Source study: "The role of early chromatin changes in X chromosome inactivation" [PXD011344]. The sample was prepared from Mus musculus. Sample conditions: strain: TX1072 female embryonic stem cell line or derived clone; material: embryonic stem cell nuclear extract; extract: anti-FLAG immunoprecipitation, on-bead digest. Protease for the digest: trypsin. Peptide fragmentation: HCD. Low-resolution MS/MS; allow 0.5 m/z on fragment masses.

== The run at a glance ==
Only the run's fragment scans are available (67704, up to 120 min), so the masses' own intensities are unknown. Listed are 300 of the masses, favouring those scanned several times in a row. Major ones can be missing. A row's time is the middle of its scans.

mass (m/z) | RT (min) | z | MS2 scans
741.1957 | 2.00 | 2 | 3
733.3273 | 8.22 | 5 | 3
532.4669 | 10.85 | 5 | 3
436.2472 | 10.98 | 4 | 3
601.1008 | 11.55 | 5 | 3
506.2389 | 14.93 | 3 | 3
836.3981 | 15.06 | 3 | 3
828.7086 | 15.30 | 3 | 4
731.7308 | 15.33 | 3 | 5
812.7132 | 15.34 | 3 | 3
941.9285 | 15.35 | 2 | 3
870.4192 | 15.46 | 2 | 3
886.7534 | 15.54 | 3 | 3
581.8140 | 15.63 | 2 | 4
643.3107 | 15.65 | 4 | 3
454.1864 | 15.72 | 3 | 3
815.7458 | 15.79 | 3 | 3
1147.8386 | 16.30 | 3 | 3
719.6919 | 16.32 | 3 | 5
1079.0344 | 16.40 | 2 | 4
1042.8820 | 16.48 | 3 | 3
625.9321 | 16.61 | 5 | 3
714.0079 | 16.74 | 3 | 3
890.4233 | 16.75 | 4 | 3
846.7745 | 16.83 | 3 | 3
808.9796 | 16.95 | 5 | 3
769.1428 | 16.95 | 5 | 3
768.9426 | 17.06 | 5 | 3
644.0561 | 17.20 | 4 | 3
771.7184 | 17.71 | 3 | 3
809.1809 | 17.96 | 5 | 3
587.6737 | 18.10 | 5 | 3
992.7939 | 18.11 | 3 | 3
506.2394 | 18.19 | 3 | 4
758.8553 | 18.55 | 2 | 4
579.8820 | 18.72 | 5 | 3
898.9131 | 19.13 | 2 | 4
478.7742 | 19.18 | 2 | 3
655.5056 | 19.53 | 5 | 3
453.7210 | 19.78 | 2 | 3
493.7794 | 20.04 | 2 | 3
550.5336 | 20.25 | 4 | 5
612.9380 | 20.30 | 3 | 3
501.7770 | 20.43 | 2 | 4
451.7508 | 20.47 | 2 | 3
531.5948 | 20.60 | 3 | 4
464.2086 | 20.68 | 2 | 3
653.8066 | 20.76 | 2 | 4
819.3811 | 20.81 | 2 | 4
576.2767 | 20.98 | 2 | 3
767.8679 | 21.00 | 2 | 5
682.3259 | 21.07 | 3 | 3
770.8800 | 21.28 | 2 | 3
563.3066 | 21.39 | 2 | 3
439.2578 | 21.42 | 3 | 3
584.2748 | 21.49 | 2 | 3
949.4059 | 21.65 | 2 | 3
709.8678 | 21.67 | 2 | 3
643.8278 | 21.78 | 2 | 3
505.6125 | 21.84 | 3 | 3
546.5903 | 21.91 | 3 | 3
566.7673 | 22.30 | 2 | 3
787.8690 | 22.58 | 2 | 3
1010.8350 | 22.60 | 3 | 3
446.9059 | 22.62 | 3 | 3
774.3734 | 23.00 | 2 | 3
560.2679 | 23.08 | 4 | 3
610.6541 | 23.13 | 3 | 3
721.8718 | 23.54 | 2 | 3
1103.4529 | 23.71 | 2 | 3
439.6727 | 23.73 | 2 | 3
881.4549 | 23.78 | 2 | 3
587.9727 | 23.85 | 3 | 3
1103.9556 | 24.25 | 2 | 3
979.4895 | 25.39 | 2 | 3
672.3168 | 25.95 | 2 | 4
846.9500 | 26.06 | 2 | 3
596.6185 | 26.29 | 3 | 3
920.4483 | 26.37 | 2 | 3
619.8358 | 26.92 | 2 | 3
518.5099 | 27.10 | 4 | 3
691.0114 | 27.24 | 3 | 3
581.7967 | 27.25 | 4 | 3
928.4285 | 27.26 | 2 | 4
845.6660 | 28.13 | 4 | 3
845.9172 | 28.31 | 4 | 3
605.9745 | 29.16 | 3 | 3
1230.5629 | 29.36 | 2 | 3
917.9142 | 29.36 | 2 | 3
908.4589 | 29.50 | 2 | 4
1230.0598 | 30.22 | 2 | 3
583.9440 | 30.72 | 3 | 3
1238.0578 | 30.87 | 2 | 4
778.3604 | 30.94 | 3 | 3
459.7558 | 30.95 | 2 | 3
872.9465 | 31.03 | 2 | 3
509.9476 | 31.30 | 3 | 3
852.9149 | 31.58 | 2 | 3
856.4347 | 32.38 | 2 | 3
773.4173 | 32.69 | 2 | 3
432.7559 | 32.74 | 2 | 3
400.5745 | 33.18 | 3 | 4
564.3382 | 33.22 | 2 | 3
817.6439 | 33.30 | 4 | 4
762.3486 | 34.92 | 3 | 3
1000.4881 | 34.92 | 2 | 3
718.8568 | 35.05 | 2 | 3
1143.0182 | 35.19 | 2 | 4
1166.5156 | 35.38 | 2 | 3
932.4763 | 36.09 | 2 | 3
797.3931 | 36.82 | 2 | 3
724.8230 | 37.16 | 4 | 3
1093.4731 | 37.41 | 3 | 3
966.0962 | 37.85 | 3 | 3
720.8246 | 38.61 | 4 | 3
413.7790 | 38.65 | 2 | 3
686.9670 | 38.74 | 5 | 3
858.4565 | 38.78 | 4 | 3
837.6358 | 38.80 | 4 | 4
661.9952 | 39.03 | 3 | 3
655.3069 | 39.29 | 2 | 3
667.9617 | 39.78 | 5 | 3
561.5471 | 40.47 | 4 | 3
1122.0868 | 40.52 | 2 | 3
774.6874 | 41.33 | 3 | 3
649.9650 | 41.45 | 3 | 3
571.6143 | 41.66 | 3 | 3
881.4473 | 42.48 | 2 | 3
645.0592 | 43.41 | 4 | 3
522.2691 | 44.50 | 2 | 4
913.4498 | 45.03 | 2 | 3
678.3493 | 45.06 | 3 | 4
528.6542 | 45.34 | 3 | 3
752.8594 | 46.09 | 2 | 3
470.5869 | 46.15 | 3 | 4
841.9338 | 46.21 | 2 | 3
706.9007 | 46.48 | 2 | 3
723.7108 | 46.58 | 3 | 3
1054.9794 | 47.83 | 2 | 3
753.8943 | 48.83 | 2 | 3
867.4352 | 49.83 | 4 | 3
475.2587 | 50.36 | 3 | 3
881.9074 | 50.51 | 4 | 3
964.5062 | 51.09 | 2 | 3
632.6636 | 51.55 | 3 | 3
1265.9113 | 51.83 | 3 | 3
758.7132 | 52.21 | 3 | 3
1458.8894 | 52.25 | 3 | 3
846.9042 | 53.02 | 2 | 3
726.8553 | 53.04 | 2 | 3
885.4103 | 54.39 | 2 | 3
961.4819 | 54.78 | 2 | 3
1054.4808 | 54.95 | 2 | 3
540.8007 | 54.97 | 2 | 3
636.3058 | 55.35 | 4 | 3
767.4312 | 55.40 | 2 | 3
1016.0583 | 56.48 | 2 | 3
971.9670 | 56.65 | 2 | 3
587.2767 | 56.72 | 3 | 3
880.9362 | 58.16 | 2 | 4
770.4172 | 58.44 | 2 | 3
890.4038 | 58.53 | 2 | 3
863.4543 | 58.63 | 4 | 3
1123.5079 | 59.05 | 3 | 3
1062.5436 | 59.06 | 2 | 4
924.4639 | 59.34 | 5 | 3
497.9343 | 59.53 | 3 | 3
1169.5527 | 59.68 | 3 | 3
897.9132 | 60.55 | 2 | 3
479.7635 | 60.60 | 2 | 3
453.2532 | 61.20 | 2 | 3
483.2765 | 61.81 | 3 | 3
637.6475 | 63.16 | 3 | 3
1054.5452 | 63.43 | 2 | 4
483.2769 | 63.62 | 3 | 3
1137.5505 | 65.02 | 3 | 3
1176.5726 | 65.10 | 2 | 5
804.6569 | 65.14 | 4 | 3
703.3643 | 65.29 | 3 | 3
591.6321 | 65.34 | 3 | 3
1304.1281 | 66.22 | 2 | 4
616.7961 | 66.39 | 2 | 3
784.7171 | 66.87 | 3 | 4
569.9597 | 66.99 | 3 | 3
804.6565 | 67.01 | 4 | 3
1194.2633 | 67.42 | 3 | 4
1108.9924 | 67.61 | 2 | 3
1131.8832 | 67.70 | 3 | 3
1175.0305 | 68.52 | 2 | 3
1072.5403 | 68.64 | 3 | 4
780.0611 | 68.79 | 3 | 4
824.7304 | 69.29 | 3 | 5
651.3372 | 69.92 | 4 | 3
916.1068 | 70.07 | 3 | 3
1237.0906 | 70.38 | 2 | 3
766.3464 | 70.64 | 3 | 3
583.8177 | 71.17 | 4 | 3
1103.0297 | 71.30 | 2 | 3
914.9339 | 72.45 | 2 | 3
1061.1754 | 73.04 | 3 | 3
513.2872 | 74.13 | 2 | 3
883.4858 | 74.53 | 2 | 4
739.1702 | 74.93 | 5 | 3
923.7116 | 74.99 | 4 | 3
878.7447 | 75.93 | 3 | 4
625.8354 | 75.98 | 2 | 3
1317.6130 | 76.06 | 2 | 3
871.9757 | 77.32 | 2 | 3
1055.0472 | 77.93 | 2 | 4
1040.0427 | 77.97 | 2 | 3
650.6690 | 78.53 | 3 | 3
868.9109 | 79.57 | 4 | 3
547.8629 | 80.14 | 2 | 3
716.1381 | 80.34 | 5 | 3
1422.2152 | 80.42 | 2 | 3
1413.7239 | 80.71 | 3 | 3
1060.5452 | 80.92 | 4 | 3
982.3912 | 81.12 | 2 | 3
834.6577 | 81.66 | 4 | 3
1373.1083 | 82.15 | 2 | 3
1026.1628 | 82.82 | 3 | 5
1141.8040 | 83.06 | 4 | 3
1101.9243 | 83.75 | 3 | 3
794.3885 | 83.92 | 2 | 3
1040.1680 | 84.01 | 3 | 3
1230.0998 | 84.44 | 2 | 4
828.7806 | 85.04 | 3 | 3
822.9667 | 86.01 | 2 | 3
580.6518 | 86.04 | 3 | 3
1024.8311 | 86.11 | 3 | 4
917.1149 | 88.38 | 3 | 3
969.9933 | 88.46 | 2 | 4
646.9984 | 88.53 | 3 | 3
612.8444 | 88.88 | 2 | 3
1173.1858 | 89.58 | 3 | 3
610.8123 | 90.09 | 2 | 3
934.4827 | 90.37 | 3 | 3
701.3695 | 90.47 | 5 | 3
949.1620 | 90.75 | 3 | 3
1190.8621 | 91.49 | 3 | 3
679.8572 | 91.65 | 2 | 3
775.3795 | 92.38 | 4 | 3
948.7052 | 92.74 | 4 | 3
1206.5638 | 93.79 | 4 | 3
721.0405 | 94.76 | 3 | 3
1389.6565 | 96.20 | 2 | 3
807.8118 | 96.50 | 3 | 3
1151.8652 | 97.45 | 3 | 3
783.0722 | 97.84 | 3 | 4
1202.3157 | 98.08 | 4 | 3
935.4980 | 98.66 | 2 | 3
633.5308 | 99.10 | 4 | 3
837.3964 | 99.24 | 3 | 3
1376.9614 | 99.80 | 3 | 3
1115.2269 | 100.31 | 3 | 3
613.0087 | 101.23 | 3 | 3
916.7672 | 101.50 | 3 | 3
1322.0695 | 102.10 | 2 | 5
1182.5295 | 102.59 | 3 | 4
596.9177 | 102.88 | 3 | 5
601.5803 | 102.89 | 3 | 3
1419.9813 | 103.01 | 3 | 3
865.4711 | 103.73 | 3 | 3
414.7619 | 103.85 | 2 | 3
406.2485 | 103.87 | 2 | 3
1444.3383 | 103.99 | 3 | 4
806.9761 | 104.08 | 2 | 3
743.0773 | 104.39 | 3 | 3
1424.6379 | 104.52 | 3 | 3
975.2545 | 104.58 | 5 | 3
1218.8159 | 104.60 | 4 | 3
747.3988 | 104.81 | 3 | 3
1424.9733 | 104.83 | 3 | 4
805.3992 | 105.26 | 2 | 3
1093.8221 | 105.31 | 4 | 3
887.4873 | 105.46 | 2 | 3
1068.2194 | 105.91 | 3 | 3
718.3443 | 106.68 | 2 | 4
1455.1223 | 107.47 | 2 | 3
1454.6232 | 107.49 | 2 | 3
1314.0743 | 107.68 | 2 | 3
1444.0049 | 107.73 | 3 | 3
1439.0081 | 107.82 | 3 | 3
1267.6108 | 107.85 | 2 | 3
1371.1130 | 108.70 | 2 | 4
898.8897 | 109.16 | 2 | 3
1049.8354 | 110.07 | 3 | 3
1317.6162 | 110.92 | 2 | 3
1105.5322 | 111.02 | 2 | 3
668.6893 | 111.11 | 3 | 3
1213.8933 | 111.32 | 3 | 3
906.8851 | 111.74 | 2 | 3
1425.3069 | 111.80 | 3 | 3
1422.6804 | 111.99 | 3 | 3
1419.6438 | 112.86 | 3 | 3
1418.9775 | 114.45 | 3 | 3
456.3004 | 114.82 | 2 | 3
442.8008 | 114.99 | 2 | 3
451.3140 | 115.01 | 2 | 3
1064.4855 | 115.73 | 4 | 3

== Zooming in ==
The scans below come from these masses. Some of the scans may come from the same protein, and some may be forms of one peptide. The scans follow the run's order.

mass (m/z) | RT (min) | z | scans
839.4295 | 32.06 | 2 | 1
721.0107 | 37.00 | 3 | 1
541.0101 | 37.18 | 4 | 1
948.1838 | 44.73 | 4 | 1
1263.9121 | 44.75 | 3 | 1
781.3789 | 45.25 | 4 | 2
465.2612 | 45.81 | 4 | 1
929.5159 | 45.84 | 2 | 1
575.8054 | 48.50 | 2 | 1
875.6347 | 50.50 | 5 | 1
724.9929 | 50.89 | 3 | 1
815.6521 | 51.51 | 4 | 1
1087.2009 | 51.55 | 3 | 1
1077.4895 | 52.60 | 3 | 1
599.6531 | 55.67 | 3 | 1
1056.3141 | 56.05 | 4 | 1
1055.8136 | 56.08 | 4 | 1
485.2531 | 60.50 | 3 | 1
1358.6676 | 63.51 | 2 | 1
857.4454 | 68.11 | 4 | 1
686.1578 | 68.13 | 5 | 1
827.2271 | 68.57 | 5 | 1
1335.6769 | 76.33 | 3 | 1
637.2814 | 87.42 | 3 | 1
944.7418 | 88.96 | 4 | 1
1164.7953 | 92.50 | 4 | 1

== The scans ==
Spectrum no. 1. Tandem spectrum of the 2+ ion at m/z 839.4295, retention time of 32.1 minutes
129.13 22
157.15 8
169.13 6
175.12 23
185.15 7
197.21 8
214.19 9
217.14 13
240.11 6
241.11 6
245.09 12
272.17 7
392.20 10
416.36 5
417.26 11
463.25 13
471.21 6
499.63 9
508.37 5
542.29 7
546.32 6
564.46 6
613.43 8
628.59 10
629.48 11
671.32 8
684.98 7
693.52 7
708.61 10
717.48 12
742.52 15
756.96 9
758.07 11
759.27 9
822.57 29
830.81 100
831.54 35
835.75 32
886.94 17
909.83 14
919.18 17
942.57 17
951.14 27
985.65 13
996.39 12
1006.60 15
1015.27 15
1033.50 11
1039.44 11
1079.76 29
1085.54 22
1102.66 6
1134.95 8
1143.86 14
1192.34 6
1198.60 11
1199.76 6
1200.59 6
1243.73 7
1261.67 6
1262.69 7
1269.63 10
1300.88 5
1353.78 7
Match: IMFALSNAAGREQNR - 99%
From: Ubiquitin carboxyl-terminal hydrolase 54 (Usp54, Q8BL06)
Fragment ions: y1 175.12, y3 417.26, y4 546.32, y9 1015.27, y9^2 508.37, y10 1102.66, y13^2 717.48, b2 245.09, b3 392.20, b4 463.25, b12 1261.67, y1-H2O 157.15, y2-NH3 272.17, y10-NH3 1085.54, y11-NH3 1198.60, y12-NH3 1269.63, b12-H2O 1243.73, a2 217.14, parent-H2O^2 830.81, y11-NH3 M+1 1199.76

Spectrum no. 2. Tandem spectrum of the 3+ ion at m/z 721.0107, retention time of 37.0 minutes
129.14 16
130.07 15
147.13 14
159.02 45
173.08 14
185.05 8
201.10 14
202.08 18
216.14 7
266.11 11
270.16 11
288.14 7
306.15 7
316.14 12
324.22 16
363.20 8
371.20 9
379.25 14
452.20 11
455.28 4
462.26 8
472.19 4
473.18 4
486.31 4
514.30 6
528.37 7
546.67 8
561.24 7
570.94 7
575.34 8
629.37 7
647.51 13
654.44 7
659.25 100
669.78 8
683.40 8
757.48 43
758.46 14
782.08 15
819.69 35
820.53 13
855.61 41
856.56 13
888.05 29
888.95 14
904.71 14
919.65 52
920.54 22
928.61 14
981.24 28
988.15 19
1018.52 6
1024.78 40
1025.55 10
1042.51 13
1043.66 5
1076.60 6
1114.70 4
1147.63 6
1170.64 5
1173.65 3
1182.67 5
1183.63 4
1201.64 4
Match: SVHQFLAMCDRDETPQGVK - 99%
From: Ubiquitin carboxyl-terminal hydrolase 54 (Usp54, Q8BL06)
Fragment ions: y1 147.13, y4^2 216.14, y5 528.37, y6 629.37, y14^2 782.08, y15^2 855.61, y15^3 570.94, y16^2 919.65, y17^2 988.15, y17^3 659.25, b3 324.22, b4 452.20, y1-H2O 129.14, b3-H2O 306.15, a2 159.02

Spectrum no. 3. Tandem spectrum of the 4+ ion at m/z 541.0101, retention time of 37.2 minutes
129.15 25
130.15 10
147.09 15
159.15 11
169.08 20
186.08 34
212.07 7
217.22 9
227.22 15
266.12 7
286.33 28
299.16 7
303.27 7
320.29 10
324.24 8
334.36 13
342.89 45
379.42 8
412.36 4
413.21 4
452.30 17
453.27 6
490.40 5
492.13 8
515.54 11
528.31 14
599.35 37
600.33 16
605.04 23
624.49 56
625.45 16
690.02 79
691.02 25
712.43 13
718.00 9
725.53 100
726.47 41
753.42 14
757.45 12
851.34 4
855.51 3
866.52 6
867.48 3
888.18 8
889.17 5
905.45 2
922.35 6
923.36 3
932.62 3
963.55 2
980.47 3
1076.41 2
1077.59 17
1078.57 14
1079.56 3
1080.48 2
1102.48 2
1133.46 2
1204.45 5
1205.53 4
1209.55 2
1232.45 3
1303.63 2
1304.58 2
The same neutral mass as scan 2, in a different charge state and at about the same time. Shared peaks include that scan's b3, b4, y1 and y5.
Match: SVHQFLAMCDRDETPQGVK - 99%
From: Ubiquitin carboxyl-terminal hydrolase 54 (Usp54, Q8BL06)
Fragment ions: y1 147.09, y3 303.27, y5 528.31, y9^2 515.54, y11^2 624.49, y12^2 690.02, y13^2 725.53, b3 324.24, b4 452.30, b5 599.35, b6 712.43, y1-H2O 129.15, y4-H2O 413.21, b2-H2O 169.08, a2 159.15, b4 M+1 453.27, b5 M+1 600.33

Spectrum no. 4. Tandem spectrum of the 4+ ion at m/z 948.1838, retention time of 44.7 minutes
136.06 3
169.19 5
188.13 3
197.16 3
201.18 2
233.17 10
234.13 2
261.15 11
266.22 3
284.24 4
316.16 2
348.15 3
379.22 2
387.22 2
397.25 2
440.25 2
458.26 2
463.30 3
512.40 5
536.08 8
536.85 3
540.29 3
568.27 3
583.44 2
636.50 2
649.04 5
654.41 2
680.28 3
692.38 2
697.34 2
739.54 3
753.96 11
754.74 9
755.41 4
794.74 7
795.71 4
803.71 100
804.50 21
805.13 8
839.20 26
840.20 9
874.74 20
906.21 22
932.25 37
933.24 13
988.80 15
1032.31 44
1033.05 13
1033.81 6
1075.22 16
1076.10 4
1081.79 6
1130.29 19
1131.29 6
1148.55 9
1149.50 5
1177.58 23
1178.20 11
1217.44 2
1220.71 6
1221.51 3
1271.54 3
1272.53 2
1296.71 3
Match: MESGYESSERNSSSPVSLDAAPPDSVNVYRDQSTK - 99%
From: Ubiquitin carboxyl-terminal hydrolase 54 (Usp54, Q8BL06)
Fragment ions: y4 463.30, y11 1296.71, y11^2 649.04, y14^2 803.71, y15^2 839.20, y16^2 874.74, y17^2 932.25, y18^2 988.80, y19^2 1032.31, y20^2 1081.79, y21^2 1130.29, y21^3 753.96, y23^2 1217.44, y30^3 1075.22, y32^3 1148.55, y33^3 1177.58, b2 261.15, b3 348.15, b5 568.27, b6 697.34, b4-H2O 387.22, a2 233.17, imm. Y 136.06

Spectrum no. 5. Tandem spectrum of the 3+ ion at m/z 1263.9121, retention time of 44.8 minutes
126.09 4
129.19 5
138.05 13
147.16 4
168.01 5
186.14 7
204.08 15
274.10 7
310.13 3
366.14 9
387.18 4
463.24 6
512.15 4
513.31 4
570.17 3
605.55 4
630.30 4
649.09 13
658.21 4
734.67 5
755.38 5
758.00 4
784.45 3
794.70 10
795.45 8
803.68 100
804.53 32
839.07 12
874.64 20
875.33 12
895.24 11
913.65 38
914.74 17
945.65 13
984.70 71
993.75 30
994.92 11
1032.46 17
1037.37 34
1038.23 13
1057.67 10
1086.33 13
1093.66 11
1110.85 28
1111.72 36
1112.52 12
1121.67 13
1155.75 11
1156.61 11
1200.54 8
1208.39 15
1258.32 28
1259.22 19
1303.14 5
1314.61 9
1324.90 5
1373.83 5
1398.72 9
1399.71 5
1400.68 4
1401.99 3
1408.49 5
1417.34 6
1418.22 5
Same neutral mass as scan 4, in a different charge state and at about the same time. Recurring here: scan 4's y4, y11^2, y14^2, y15^2, y16^2 and y19^2.
Match: MESGYESSERNSSSPVSLDAAPPDSVNVYRDQSTK - 90%
From: Ubiquitin carboxyl-terminal hydrolase 54 (Usp54, Q8BL06)
Fragment ions: y1 147.16, y3^2 168.01, y4 463.24, y9 1110.85, y10^2 605.55, y11^2 649.09, y14^2 803.68, y15^2 839.07, y16^2 874.64, y19^2 1032.46, b7 784.45, b20^2 1057.67, y1-H2O 129.19, b4-H2O 387.18, parent-H2O^3 1258.32

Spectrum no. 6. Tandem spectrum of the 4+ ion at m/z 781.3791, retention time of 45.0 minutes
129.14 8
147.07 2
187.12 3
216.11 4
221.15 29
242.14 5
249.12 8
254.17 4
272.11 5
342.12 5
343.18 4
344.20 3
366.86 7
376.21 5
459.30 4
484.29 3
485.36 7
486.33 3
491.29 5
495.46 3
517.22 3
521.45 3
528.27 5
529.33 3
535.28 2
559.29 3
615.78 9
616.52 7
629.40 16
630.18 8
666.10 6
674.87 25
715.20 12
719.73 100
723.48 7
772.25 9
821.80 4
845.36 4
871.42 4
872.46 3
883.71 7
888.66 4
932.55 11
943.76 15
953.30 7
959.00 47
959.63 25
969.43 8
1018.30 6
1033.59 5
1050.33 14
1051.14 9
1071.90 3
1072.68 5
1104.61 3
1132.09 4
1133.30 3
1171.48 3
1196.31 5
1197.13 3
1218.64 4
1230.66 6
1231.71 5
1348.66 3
Match: TFPEDAAKEFTPDEVSKPTANDIKDGGSR - 99%
From: Ubiquitin carboxyl-terminal hydrolase 54 (Usp54, Q8BL06)
Fragment ions: y4 376.21, y5 491.29, y12 1230.66, y12^2 615.78, y14^2 723.48, y18^2 943.76, y18^3 629.40, y21^2 1132.09, y27^3 959.00, b2 249.12, a2 221.15

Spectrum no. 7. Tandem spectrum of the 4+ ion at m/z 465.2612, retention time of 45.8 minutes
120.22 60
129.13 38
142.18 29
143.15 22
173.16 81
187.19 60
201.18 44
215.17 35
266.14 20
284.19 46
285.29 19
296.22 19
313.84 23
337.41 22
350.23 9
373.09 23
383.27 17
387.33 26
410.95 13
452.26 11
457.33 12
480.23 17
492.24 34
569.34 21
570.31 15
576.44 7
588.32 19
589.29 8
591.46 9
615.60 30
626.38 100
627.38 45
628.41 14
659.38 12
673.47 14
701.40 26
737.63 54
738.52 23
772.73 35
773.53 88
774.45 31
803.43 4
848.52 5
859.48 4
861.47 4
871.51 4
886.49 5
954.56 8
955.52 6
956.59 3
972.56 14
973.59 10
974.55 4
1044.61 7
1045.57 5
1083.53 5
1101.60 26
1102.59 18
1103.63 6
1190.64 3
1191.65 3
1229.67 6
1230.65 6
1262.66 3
Match: LTVAPFKGGTLFGGEVHK - 99%
From: Lamina-associated polypeptide 2, isoforms alpha/zeta (Tmpo, Q61033)
Fragment ions: y2 284.19, y3 383.27, y5 569.34, y6 626.38, y6^2 313.84, y7^2 387.33, y8 886.49, y10 1044.61, y11 1101.60, y12 1229.67, y12^2 615.60, y12^3 410.95, y14^2 737.63, y14^3 492.24, y15^2 772.73, b2 215.17, b9 871.51, b10 972.56, y1-H2O 129.13, y2-H2O 266.14, y11-H2O 1083.53, b3-H2O 296.22, b10-H2O 954.56, a2 187.19, imm. F 120.22, y6 M+1 627.38, b10 M+1 973.59, y10 M+1 1045.57, y11 M+1 1102.59, y12 M+1 1230.65

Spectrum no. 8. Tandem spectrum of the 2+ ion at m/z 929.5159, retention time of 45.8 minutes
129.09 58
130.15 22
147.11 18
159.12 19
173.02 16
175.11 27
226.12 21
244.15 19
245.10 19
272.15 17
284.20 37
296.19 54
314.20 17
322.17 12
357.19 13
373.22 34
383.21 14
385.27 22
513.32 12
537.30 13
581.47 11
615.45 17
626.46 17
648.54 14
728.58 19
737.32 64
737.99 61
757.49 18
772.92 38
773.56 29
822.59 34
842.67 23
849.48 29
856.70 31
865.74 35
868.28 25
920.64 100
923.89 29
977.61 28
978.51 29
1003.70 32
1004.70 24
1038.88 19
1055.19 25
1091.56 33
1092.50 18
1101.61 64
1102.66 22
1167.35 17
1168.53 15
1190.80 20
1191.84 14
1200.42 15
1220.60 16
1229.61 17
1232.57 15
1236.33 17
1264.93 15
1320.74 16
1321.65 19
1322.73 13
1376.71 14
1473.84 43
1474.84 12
Same neutral mass as scan 7, at another charge and at about the same time. The peaks in common include scan 7's y2, y3, y6, y11, y12, y12^2, y14^2 and y15^2.
Match: LTVAPFKGGTLFGGEVHK - 99%
From: Lamina-associated polypeptide 2, isoforms alpha/zeta (Tmpo, Q61033)
Fragment ions: y1 147.11, y2 284.20, y3 383.21, y6 626.46, y7 773.56, y11 1101.61, y12 1229.61, y12^2 615.45, y13 1376.71, y14 1473.84, y14^2 737.32, y15^2 772.92, y16^2 822.59, b3 314.20, b4 385.27, b7 757.49, b17^2 856.70, y1-H2O 129.09, y14-H2O^2 728.58, b3-H2O 296.19, a4 357.19, parent-H2O^2 920.64, y11 M+1 1102.66, y14 M+1 1474.84

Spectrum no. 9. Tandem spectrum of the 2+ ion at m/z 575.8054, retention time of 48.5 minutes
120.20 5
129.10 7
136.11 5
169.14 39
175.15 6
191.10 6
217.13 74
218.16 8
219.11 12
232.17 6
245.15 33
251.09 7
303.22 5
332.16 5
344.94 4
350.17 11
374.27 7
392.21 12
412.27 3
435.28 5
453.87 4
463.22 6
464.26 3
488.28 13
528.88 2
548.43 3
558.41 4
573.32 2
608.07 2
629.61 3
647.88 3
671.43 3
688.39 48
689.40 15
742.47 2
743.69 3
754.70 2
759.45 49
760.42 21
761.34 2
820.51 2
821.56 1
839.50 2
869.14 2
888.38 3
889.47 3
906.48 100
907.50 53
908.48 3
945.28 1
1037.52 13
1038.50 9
Compared with scan 1, this peptide measures about 527.25 Da lighter. Shared peaks include that scan's b2, b3, b4 and y1. Shifted by that mass, divided by the ion's charge: that scan's y9 to 488.28 (y5 here), y13^2 to 453.87 (y9^2 here).
Match: IMFALSNAAGR - 99%
From: Ubiquitin carboxyl-terminal hydrolase 54 (Usp54, Q8BL06)
Fragment ions: y1 175.15, y2 232.17, y3 303.22, y5 488.28, y7 688.39, y7^2 344.94, y8 759.45, y9 906.48, y9^2 453.87, y10 1037.52, b2 245.15, b3 392.21, b4 463.22, y7-NH3 671.43, y8-NH3 742.47, y9-NH3 889.47, a2 217.13, a4 435.28, a5 548.43, imm. F 120.20, y7 M+1 689.40, y9 M+1 907.50, y10 M+1 1038.50

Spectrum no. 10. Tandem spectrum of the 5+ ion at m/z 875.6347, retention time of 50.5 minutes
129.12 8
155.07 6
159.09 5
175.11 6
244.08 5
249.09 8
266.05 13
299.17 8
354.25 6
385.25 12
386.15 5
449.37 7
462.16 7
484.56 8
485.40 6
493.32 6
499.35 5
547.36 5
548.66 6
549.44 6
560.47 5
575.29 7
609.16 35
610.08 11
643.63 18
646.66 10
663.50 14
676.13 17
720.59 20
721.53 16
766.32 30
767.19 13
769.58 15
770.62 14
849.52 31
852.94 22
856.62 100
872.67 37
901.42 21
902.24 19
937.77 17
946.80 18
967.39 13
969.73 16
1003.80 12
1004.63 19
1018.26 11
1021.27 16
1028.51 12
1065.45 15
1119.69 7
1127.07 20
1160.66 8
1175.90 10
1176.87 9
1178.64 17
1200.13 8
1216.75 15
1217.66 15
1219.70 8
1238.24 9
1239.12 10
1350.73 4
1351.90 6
Match: HQGLQVPHAQSWGNLFHSPSHPSAVHPGS[+79.9663]PPSSNLHVPLR - 65%; or HQGLQVPHAQSWGNLFHS[+79.9663]PSHPSAVHPGSPPSSNLHVPLR - 5%
From: Ubiquitin carboxyl-terminal hydrolase 54 (Usp54, Q8BL06), if the peptide is right
Fragment ions (first sequence): y1 175.11, y3 385.25, y10 1119.69, y10^2 560.47, y11 1216.75, y11^2 609.16, y14^2 769.58, y21^2 1127.07, y22^2 1175.90, y34^3 1238.24, b2 266.05, b6 663.50, b8^2 449.37, b10^2 548.66, b17^2 969.73, b25^2 1350.73, b26^3 946.80, y9-H2O 1004.63, y12-H3PO4^2 643.63, y14-H3PO4^2 720.59, b2-NH3 249.09, b5-NH3 547.36, y4 or b9^2 484.56, imm. W 159.09

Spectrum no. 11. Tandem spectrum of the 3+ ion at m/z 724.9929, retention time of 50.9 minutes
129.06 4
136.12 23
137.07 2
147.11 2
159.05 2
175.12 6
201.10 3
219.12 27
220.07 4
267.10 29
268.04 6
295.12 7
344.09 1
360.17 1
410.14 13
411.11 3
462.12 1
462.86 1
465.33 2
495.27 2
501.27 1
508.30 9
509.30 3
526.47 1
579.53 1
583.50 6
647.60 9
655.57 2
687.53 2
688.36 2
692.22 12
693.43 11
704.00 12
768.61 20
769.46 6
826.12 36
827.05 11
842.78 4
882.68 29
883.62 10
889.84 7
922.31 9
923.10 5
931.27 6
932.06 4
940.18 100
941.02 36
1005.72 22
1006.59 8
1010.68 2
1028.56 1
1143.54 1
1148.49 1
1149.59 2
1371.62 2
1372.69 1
Match: YMDLDELQNQGRSDGFER - 99%
From: Ubiquitin carboxyl-terminal hydrolase 54 (Usp54, Q8BL06)
Fragment ions: y1 175.12, y4 508.30, y10^2 583.50, y11^2 647.60, y12^2 704.00, y13^2 768.61, y14^2 826.12, y15^2 882.68, y16^2 940.18, y17^2 1005.72, b2 295.12, b3 410.14, y6-H2O 692.22, a2 267.10, imm. Y 136.12, b3 M+1 411.11, y4 M+1 509.30

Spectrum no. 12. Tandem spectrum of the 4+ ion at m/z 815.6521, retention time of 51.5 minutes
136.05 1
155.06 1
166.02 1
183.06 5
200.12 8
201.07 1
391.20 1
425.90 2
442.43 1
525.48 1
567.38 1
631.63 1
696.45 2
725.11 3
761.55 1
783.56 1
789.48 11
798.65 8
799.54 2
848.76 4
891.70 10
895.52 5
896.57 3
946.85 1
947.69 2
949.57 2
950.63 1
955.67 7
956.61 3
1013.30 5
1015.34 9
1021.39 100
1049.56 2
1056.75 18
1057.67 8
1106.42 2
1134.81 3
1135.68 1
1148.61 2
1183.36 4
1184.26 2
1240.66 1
Match: AQPLRAEEPGVSDQSVFSSEREVLQESER - 99%
From: Lamina-associated polypeptide 2, isoforms alpha/zeta (Tmpo, Q61033)
Fragment ions: y12^2 725.11, y13^2 798.65, y15^2 891.70, y16^2 955.67, y17^2 1013.30, y18^2 1056.75, y19^2 1106.42, y20^2 1134.81, y21^2 1183.36, b2 200.12, b8 895.52, b10 1049.56, b2-NH3 183.06, y21^3 or y13-H2O^2 789.48, b8 M+1 896.57

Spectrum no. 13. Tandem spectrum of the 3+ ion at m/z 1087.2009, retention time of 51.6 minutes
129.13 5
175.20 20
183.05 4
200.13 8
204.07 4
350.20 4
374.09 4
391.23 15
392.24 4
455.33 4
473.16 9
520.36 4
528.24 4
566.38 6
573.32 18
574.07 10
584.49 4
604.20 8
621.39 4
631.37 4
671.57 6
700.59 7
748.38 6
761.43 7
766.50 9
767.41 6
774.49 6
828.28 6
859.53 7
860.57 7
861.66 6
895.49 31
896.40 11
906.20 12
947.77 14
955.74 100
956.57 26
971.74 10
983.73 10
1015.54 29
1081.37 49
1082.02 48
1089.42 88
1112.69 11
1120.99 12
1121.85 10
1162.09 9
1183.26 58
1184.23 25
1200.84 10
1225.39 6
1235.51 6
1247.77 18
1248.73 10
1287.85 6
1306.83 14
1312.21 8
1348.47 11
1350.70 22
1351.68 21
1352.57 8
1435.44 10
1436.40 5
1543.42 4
The same neutral mass as scan 12, in a different charge state and at about the same time. Recurring here: that scan's b2, b8, y16^2 and y21^2.
Match: AQPLRAEEPGVSDQSVFSSEREVLQESER - 99%
From: Lamina-associated polypeptide 2, isoforms alpha/zeta (Tmpo, Q61033)
Fragment ions: y1 175.20, y3 391.23, y4 520.36, y6 761.43, y7 860.57, y9^2 573.32, y16^2 955.74, y21^2 1183.26, y22^2 1247.77, y23^2 1312.21, b2 200.13, b5 566.38, b7 766.50, b8 895.49, b12 1235.51, b13 1350.70, b22^2 1200.84, b24^2 1306.83, b26^2 1435.44, b28^2 1543.42, b2-NH3 183.05, b7-H2O 748.38, b15-H2O^2 774.49, parent-H2O^3 1081.37, b7 M+1 767.41, b8 M+1 896.40, b13 M+1 1351.68

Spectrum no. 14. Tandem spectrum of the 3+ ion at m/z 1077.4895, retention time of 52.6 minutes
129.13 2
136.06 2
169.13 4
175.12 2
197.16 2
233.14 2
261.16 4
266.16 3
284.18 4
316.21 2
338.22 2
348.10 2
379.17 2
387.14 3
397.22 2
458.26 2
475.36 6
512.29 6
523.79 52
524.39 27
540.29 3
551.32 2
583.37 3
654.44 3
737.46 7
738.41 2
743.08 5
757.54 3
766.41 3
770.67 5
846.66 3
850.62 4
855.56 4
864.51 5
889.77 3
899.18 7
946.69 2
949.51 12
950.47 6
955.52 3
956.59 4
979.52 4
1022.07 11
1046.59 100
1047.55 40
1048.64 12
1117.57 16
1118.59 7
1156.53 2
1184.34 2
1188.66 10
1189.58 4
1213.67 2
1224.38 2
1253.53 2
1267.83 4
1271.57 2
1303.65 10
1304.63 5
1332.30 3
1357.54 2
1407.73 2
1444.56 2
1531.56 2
Relative to scan 4, the neutral mass is about 559.26 Da lighter. Recurring here: scan 4's b2. Moved by the same mass, divided by the ion's charge: that scan's y11 to 737.46 (y6 here), y14^2 to 523.79 (y9^2 here), y21^2 to 850.62 (y16^2 here).
Match: MESGYESSERNSSSPVSLDAAPPDSVNVYR - 99%
From: Ubiquitin carboxyl-terminal hydrolase 54 (Usp54, Q8BL06)
Fragment ions: y1 175.12, y2 338.22, y4 551.32, y6 737.46, y8 949.51, y8^2 475.36, y9 1046.59, y9^2 523.79, y10 1117.57, y11 1188.66, y12 1303.65, y16^2 850.62, y24^2 1267.83, b2 261.16, b10 1156.53, b12 1357.54, b16^2 864.51, b19^2 1022.07, b4-H2O 387.14, b16-H2O^2 855.56, a2 233.14, a5 540.29, y6 M+1 738.41, y8 M+1 950.47, y9 M+1 1047.55, y10 M+1 1118.59, y11 M+1 1189.58, y12 M+1 1304.63

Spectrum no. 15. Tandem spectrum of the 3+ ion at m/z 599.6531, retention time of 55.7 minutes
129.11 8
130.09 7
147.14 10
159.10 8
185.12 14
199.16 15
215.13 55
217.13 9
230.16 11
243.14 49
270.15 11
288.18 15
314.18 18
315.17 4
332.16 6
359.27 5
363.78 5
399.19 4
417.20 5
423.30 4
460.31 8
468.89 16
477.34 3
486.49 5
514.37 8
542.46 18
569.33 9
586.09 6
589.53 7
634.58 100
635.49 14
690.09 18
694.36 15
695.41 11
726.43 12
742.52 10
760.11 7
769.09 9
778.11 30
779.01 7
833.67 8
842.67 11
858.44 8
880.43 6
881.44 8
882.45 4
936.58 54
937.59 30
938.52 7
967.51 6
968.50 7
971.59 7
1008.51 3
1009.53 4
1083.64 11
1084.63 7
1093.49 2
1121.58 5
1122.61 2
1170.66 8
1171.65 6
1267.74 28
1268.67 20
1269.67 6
Match: IEASEPSFPLHESILK - 99%
From: Lamina-associated polypeptide 2, isoforms alpha/zeta (Tmpo, Q61033)
Fragment ions: y1 147.14, y4 460.31, y6 726.43, y6^2 363.78, y8 936.58, y8^2 468.89, y9 1083.64, y9^2 542.46, y10 1170.66, y10^2 586.09, y11 1267.74, y11^2 634.58, y13^2 742.52, y14^2 778.11, y15^2 842.67, b2 243.14, b3 314.18, y1-H2O 129.11, y12-H2O^2 690.09, y15-H2O^2 833.67, a2 215.13, y8 M+1 937.59, y9 M+1 1084.63, y10 M+1 1171.65, y11 M+1 1268.67

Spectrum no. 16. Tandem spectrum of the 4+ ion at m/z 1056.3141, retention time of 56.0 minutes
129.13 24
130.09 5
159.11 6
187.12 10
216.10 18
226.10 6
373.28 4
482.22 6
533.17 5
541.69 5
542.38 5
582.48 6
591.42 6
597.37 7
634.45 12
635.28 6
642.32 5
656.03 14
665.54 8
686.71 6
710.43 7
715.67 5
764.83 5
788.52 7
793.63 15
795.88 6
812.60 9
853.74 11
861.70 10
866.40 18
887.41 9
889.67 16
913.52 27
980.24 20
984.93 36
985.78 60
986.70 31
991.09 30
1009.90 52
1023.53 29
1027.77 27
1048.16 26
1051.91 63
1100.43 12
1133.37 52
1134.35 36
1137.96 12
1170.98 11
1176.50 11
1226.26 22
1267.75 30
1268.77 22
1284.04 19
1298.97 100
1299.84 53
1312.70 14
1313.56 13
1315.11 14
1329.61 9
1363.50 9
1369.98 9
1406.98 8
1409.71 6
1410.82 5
Match: SVVSHSLTTLGVEVSKPPPQHDKIEASEPSFPLHESILK selected as M+2 - 90%
From: Lamina-associated polypeptide 2, isoforms alpha/zeta (Tmpo, Q61033)
Fragment ions: y11 1267.75, y11^2 634.45, y23^2 1298.97, y23^3 866.40, y36^3 1312.70, b2 187.12, b6 597.37, b7 710.43, b12^2 591.42, b13^2 656.03, b14 1409.71, b17^2 861.70, b25^3 889.67, b26^3 913.52, y1-H2O 129.13, a2 159.11, a5 482.22, y32^3 or y10 1170.98, y11 M+1 1268.77, b14 M+1 1410.82

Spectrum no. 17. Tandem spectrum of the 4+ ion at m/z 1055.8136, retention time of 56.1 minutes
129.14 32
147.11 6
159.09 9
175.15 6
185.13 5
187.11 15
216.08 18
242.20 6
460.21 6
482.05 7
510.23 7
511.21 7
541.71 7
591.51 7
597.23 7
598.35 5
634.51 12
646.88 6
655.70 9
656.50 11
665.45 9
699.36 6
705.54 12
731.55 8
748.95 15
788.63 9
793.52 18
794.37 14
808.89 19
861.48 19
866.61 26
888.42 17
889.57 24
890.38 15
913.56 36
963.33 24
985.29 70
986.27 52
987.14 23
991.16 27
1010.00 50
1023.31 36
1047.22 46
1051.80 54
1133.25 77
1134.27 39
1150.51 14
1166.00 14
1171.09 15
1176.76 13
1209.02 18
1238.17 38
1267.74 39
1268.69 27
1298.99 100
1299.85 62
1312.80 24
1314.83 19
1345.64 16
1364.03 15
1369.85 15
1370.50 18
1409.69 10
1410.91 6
Relative to scan 15, the neutral mass is about 2423.29 Da heavier. The peaks in common include that scan's y1, y4, y11 and y11^2.
Match: SVVSHSLTTLGVEVSKPPPQHDKIEASEPSFPLHESILK - 99%
From: Lamina-associated polypeptide 2, isoforms alpha/zeta (Tmpo, Q61033)
Fragment ions: y1 147.11, y4 460.21, y11 1267.74, y11^2 634.51, y12^2 699.36, y17^2 963.33, y23^2 1298.99, y28^3 1047.22, y32^3 1171.09, y33^3 1209.02, y37^3 1345.64, b2 187.11, b5 510.23, b6 597.23, b11^2 541.71, b12^2 591.51, b13^2 655.70, b14 1409.69, b14^2 705.54, b15^2 748.95, b17^2 861.48, b23^3 808.89, b25^3 889.57, b26^3 913.56, b28^3 985.29, b33^3 1166.00, y1-H2O 129.14, y2-H2O 242.20, b8-H2O 793.52, a2 159.09, y11 M+1 1268.69

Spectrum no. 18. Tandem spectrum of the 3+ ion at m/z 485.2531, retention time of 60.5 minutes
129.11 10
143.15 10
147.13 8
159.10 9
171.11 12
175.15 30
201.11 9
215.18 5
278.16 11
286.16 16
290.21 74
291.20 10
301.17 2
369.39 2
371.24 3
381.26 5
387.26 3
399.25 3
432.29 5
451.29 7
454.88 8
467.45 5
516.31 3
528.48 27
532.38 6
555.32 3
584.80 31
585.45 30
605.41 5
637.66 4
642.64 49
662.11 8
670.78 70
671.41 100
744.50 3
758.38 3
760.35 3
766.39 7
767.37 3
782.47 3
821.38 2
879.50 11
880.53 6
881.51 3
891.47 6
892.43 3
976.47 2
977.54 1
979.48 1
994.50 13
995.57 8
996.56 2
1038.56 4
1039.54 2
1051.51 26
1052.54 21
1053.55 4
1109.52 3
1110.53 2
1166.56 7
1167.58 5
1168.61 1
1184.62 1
Match: LGDLFFRVTDDR - 99%
From: Ubiquitin carboxyl-terminal hydrolase 54 (Usp54, Q8BL06)
Fragment ions: y1 175.15, y2 290.21, y5 605.41, y7^2 454.88, y8^2 528.48, y9^2 584.80, y10^2 642.64, y11^2 670.78, b2 171.11, b3 286.16, b4 399.25, y3-H2O 387.26, y7-NH3 891.47, y8-NH3 1038.56, a2 143.15, a4 371.24, y7-NH3 M+1 892.43, y8-NH3 M+1 1039.54

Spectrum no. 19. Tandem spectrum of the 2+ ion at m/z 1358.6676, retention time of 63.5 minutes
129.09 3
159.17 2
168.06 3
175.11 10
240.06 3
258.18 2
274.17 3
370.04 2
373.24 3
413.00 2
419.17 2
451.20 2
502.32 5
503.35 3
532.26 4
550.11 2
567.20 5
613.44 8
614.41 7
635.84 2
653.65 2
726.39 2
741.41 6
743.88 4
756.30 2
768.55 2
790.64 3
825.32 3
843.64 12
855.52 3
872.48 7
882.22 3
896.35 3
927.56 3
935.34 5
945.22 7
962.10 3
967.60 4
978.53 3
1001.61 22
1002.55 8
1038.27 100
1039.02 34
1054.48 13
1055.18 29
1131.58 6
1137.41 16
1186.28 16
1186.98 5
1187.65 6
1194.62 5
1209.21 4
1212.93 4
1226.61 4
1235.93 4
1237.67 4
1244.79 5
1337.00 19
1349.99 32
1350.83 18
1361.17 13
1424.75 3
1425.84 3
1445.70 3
Match: TQPLSDGEVTSRSELDELQEEVVR - 90%
From: Ubiquitin carboxyl-terminal hydrolase 54 (Usp54, Q8BL06)
Fragment ions: y1 175.11, y2 274.17, y3 373.24, y4 502.32, y7 872.48, y8 1001.61, y12 1445.70, y16^2 945.22, y18^2 1038.27, b9 927.56, y5-H2O 613.44, y6-H2O 741.41, y7-NH3 855.52, parent-H2O^2 1349.99, y8 M+1 1002.55

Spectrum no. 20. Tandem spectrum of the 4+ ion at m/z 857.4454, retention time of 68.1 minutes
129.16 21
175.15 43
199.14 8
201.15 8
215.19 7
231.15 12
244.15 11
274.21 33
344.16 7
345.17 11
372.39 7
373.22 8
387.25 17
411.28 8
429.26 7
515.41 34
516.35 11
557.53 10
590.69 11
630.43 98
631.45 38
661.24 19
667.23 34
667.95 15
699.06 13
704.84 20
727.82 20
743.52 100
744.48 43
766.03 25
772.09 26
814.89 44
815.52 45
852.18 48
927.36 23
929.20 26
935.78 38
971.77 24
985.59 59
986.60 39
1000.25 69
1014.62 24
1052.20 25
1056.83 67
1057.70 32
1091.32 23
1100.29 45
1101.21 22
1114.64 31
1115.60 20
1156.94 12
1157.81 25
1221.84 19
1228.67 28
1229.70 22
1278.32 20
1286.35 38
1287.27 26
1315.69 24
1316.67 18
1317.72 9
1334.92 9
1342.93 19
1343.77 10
Match: KTDKPRLEDKDDLDVTELSNEELLDQLVR - 99%
From: Lamina-associated polypeptide 2, isoforms alpha/zeta (Tmpo, Q61033)
Fragment ions: y1 175.15, y2 274.21, y3 387.25, y4 515.41, y5 630.43, y6 743.52, y6^2 372.39, y7^2 429.26, y8 985.59, y9 1114.64, y10 1228.67, y11 1315.69, b3 345.17, b16^2 935.78, b17^2 1000.25, b17^3 667.23, b18^2 1056.83, b18^3 704.84, b20^2 1156.94, b20^3 772.09, b21^2 1221.84, b21^3 814.89, b22^2 1286.35, b23^2 1342.93, b25^3 971.77, b27^3 1052.20, b19-H2O^2 1091.32, b19^2 or y28^3 1100.29, y4 M+1 516.35, y5 M+1 631.45, y6 M+1 744.48, y8 M+1 986.60, y9 M+1 1115.60, y10 M+1 1229.70, y11 M+1 1316.67

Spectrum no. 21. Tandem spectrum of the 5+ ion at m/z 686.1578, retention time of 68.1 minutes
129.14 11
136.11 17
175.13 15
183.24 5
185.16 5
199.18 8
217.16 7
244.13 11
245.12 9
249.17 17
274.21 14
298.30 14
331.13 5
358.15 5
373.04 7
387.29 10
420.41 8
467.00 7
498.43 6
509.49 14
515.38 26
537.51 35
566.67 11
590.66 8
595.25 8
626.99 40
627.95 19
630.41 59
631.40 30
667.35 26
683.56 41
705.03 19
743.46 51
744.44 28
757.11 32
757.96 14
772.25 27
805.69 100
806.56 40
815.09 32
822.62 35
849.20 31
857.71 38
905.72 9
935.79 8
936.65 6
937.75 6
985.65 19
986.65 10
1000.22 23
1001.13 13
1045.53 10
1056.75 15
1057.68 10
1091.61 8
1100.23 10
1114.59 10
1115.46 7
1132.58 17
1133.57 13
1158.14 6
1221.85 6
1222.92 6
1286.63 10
Same neutral mass as scan 20, at another charge and at about the same time. Shared peaks include scan 20's y1, y2, y3, y4, y5, y6, y8 and y9.
Match: KTDKPRLEDKDDLDVTELSNEELLDQLVR - 99%
From: Lamina-associated polypeptide 2, isoforms alpha/zeta (Tmpo, Q61033)
Fragment ions: y1 175.13, y2 274.21, y3 387.29, y4 515.38, y5 630.41, y6 743.46, y8 985.65, y9 1114.59, b7^2 420.41, b15^3 590.66, b16^2 935.79, b17^2 1000.22, b17^3 667.35, b18^2 1056.75, b18^3 705.03, b21^3 815.09, y4-NH3 498.43, b22^3 or y22-H2O^3 857.71, y5 M+1 631.40, y6 M+1 744.44, y8 M+1 986.65, y9 M+1 1115.46

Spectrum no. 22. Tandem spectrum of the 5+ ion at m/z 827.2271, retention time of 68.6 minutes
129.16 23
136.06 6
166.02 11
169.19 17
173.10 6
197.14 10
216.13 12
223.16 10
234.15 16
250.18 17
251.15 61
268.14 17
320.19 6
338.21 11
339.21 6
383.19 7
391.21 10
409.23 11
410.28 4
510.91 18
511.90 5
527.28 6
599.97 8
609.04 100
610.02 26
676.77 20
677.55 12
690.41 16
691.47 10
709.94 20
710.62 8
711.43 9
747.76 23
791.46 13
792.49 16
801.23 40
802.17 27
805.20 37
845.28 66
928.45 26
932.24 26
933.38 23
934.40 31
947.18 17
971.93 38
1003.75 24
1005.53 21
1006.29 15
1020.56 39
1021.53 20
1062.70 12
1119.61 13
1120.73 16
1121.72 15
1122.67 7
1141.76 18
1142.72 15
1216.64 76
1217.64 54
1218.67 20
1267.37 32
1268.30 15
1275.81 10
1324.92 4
Match: LHSAPGLDLSKPLTAEMEHVLYEPSTVPVSQDSSNVRK - 90%
From: Ubiquitin carboxyl-terminal hydrolase 54 (Usp54, Q8BL06)
Fragment ions: y6 690.41, y7 805.20, y9 1020.56, y9^2 510.91, y15^2 801.23, y17^2 947.18, y18^2 1003.75, b2 251.15, b3 338.21, b4 409.23, b8 791.46, b20^3 709.94, b21^2 1120.73, y1-H2O 129.16, b3-H2O 320.19, b4-H2O 391.21, a2 223.16, b12^2 or y11^2 609.04, y10 or b11 1119.61, y11 or b12 1216.64, imm. Y 136.06, y9 M+1 1021.53

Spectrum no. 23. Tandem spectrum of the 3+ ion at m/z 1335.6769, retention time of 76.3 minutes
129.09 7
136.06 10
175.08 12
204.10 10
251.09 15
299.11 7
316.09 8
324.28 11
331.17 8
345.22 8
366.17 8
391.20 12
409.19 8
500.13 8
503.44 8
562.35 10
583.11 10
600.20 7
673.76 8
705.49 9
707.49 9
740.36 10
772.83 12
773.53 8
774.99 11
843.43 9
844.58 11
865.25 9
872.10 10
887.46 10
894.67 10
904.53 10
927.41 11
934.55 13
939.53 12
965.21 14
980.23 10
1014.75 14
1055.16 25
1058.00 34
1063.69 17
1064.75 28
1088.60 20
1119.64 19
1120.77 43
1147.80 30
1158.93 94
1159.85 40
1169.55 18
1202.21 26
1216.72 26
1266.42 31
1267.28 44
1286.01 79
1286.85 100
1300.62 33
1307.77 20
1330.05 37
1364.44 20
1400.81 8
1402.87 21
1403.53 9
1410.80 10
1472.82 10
Match: LHSAPGLDLSKPLTAEMEHVLYEPSTVPVSQDSSNVR selected as M+1 - 90%
From: Ubiquitin carboxyl-terminal hydrolase 54 (Usp54, Q8BL06)
Fragment ions: y1 175.08, y5 562.35, y10 1088.60, y14 1472.82, y17^2 939.53, y19^2 1058.00, y19^3 705.49, b2 251.09, b4 409.19, b9 904.53, b11 1119.64, b12 1216.72, b19^2 1014.75, b21^2 1120.77, b22^2 1202.21, b23^2 1266.42, y11-H2O 1169.55, y18-H2O^2 980.23, b4-H2O 391.20, b8-H2O 773.53, b20-H2O^2 1055.16, a14 1402.87, imm. Y 136.06

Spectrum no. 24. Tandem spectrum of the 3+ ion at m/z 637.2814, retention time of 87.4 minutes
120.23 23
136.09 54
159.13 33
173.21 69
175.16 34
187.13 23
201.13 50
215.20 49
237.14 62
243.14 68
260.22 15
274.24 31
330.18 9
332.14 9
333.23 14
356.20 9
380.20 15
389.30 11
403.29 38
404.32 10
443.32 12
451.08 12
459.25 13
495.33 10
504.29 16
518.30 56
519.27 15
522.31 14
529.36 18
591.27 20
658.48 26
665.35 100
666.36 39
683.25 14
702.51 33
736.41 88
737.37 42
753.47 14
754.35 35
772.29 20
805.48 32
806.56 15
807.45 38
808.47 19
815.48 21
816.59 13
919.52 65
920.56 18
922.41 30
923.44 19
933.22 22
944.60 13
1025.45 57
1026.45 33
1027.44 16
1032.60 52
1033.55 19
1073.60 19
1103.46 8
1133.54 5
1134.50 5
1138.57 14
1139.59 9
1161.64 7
Match: TYDAASYLCDAAFDEVR - 99%
From: Lamina-associated polypeptide 2, isoforms alpha/zeta (Tmpo, Q61033)
Fragment ions: y1 175.16, y2 274.24, y3 403.29, y4 518.30, y5 665.35, y5^2 333.23, y6 736.41, y7 807.45, y8 922.41, y9 1025.45, y10 1138.57, b3 380.20, b4 451.08, b5 522.31, b7 772.29, b8^2 443.32, b10 1103.46, b6-H2O 591.27, a2 237.14, b5-H2O or y9-H2O^2 504.29, b14^2 or b7-H2O 754.35, imm. F 120.23, imm. Y 136.09, y3 M+1 404.32, y4 M+1 519.27, y5 M+1 666.36, y6 M+1 737.37, y7 M+1 808.47, y8 M+1 923.44, y9 M+1 1026.45, y10 M+1 1139.59

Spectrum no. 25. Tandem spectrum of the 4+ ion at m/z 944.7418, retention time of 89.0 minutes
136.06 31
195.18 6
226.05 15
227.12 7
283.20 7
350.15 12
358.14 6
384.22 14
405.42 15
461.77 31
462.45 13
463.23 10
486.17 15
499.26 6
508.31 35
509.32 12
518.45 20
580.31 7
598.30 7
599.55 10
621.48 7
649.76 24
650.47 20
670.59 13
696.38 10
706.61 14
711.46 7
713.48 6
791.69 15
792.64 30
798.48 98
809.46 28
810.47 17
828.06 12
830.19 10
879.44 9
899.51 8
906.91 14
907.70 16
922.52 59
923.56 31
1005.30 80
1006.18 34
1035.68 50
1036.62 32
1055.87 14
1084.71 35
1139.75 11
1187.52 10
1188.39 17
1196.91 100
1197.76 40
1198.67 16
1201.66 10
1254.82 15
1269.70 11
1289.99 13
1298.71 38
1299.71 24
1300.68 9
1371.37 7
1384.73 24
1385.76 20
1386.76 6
Match: GHYQPLLLLYADPQGTPVSAQDLPPHAQFLPYTK - 99%
From: Ubiquitin carboxyl-terminal hydrolase 54 (Usp54, Q8BL06)
Fragment ions: y4 508.31, y5 621.48, y10 1201.66, y11 1298.71, y12^2 706.61, y14^2 828.06, y16^2 906.91, y18^2 1005.30, y18^3 670.59, y19^2 1055.87, y22^2 1196.91, y22^3 798.48, y24^2 1289.99, y25^2 1371.37, b2 195.18, b3 358.14, b4 486.17, b6 696.38, b7 809.46, b7^2 405.42, b8 922.52, b8^2 461.77, b9 1035.68, b9^2 518.45, b11 1269.70, b12 1384.73, y7-NH3 879.44, b5-H2O^2 283.20, imm. Y 136.06, y4 M+1 509.32, b7 M+1 810.47, b8 M+1 923.56, b9 M+1 1036.62, y11 M+1 1299.71, b12 M+1 1385.76

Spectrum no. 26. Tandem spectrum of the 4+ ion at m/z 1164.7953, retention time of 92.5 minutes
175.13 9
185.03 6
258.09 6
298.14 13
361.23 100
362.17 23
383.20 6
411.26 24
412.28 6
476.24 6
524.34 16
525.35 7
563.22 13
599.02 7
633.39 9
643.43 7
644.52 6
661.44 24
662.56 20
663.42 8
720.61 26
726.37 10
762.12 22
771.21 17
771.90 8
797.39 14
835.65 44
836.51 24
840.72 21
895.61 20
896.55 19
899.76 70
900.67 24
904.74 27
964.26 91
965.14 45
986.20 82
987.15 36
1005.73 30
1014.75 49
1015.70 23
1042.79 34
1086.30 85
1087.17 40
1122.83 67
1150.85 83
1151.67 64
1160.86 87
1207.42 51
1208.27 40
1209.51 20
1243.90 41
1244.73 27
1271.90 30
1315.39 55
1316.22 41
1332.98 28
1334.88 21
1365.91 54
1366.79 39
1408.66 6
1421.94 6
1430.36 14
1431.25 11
Match: SPILLHPHWDQDTEQETSELESLYQASLQASSHTAYSDWR - 99%
From: Ubiquitin carboxyl-terminal hydrolase 54 (Usp54, Q8BL06)
Fragment ions: y1 175.13, y2 361.23, y3 476.24, y4 563.22, y5 726.37, y6 797.39, y12 1408.66, y15^2 840.72, y17^2 986.20, y18^2 1042.79, y19^2 1086.30, y20^2 1150.85, y21^2 1207.42, y22^2 1271.90, y23^2 1315.39, y24^2 1365.91, y25^2 1430.36, y34^3 1332.98, b2 185.03, b3 298.14, b4 411.26, b5 524.34, b6 661.44, b8 895.61, b10^2 599.02, b12^2 720.61, b13^2 771.21, b14^2 835.65, b15^2 899.76, b16^2 964.26, b17^2 1014.75, b21^2 1243.90, b6-H2O 643.43, b23-H2O^2 1334.88, a4 383.20, a6 633.39, y16^2 or y24-H2O^3 904.74, b19^2 or y9 1122.83, y2 M+1 362.17, b4 M+1 412.28, b5 M+1 525.35

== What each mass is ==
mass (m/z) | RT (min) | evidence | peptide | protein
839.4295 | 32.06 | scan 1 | IMFALSNAAGREQNR | Usp54
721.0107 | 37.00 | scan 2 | SVHQFLAMCDRDETPQGVK | Usp54
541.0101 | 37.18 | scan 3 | SVHQFLAMCDRDETPQGVK | Usp54
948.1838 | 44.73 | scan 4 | MESGYESSERNSSSPVSLDAAPPDSVNVYRDQSTK | Usp54
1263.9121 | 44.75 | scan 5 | MESGYESSERNSSSPVSLDAAPPDSVNVYRDQSTK | Usp54
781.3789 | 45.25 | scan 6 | TFPEDAAKEFTPDEVSKPTANDIKDGGSR | Usp54
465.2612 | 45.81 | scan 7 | LTVAPFKGGTLFGGEVHK | Tmpo
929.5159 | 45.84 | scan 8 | LTVAPFKGGTLFGGEVHK | Tmpo
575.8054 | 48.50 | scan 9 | IMFALSNAAGR | Usp54
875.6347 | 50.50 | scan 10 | HQGLQVPHAQSWGNLFHSPSHPSAVHPGS[+79.9663]PPSSNLHVPLR (uncertain) | Usp54, if the peptide is right
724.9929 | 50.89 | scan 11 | YMDLDELQNQGRSDGFER | Usp54
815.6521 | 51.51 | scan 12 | AQPLRAEEPGVSDQSVFSSEREVLQESER | Tmpo
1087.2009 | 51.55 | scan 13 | AQPLRAEEPGVSDQSVFSSEREVLQESER | Tmpo
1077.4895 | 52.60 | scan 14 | MESGYESSERNSSSPVSLDAAPPDSVNVYR | Usp54
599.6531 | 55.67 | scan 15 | IEASEPSFPLHESILK | Tmpo
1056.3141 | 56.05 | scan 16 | SVVSHSLTTLGVEVSKPPPQHDKIEASEPSFPLHESILK selected as M+2 | Tmpo
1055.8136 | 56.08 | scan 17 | SVVSHSLTTLGVEVSKPPPQHDKIEASEPSFPLHESILK | Tmpo
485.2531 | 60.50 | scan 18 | LGDLFFRVTDDR | Usp54
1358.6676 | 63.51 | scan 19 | TQPLSDGEVTSRSELDELQEEVVR | Usp54
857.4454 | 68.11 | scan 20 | KTDKPRLEDKDDLDVTELSNEELLDQLVR | Tmpo
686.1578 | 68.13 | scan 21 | KTDKPRLEDKDDLDVTELSNEELLDQLVR | Tmpo
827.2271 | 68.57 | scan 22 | LHSAPGLDLSKPLTAEMEHVLYEPSTVPVSQDSSNVRK | Usp54
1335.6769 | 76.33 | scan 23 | LHSAPGLDLSKPLTAEMEHVLYEPSTVPVSQDSSNVR selected as M+1 | Usp54
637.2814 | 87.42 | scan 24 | TYDAASYLCDAAFDEVR | Tmpo
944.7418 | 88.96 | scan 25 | GHYQPLLLLYADPQGTPVSAQDLPPHAQFLPYTK | Usp54
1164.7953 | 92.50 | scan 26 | SPILLHPHWDQDTEQETSELESLYQASLQASSHTAYSDWR | Usp54

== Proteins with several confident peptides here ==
- Scans 1, 2, 3, 4, 5, 6, 9, 11, 14, 18, 19, 22, 23, 25 and 26: 13 peptides of Ubiquitin carboxyl-terminal hydrolase 54 (Usp54, Q8BL06). These scans cover residues 273-284, 340-373, 546-574, 600-634, 669-692, 720-737, 1249-1288, 1310-1347, 1407-1425 and 1565-1579 of its 1588 residues. Scan 10 may belong here too.
- Scans 7, 8, 12, 13, 15, 16, 17, 20, 21 and 24: 6 peptides of Lamina-associated polypeptide 2, isoforms alpha/zeta (Tmpo, Q61033). These scans cover residues 97-125, 335-363, 461-499, 620-636 and 667-684 of its 693 residues.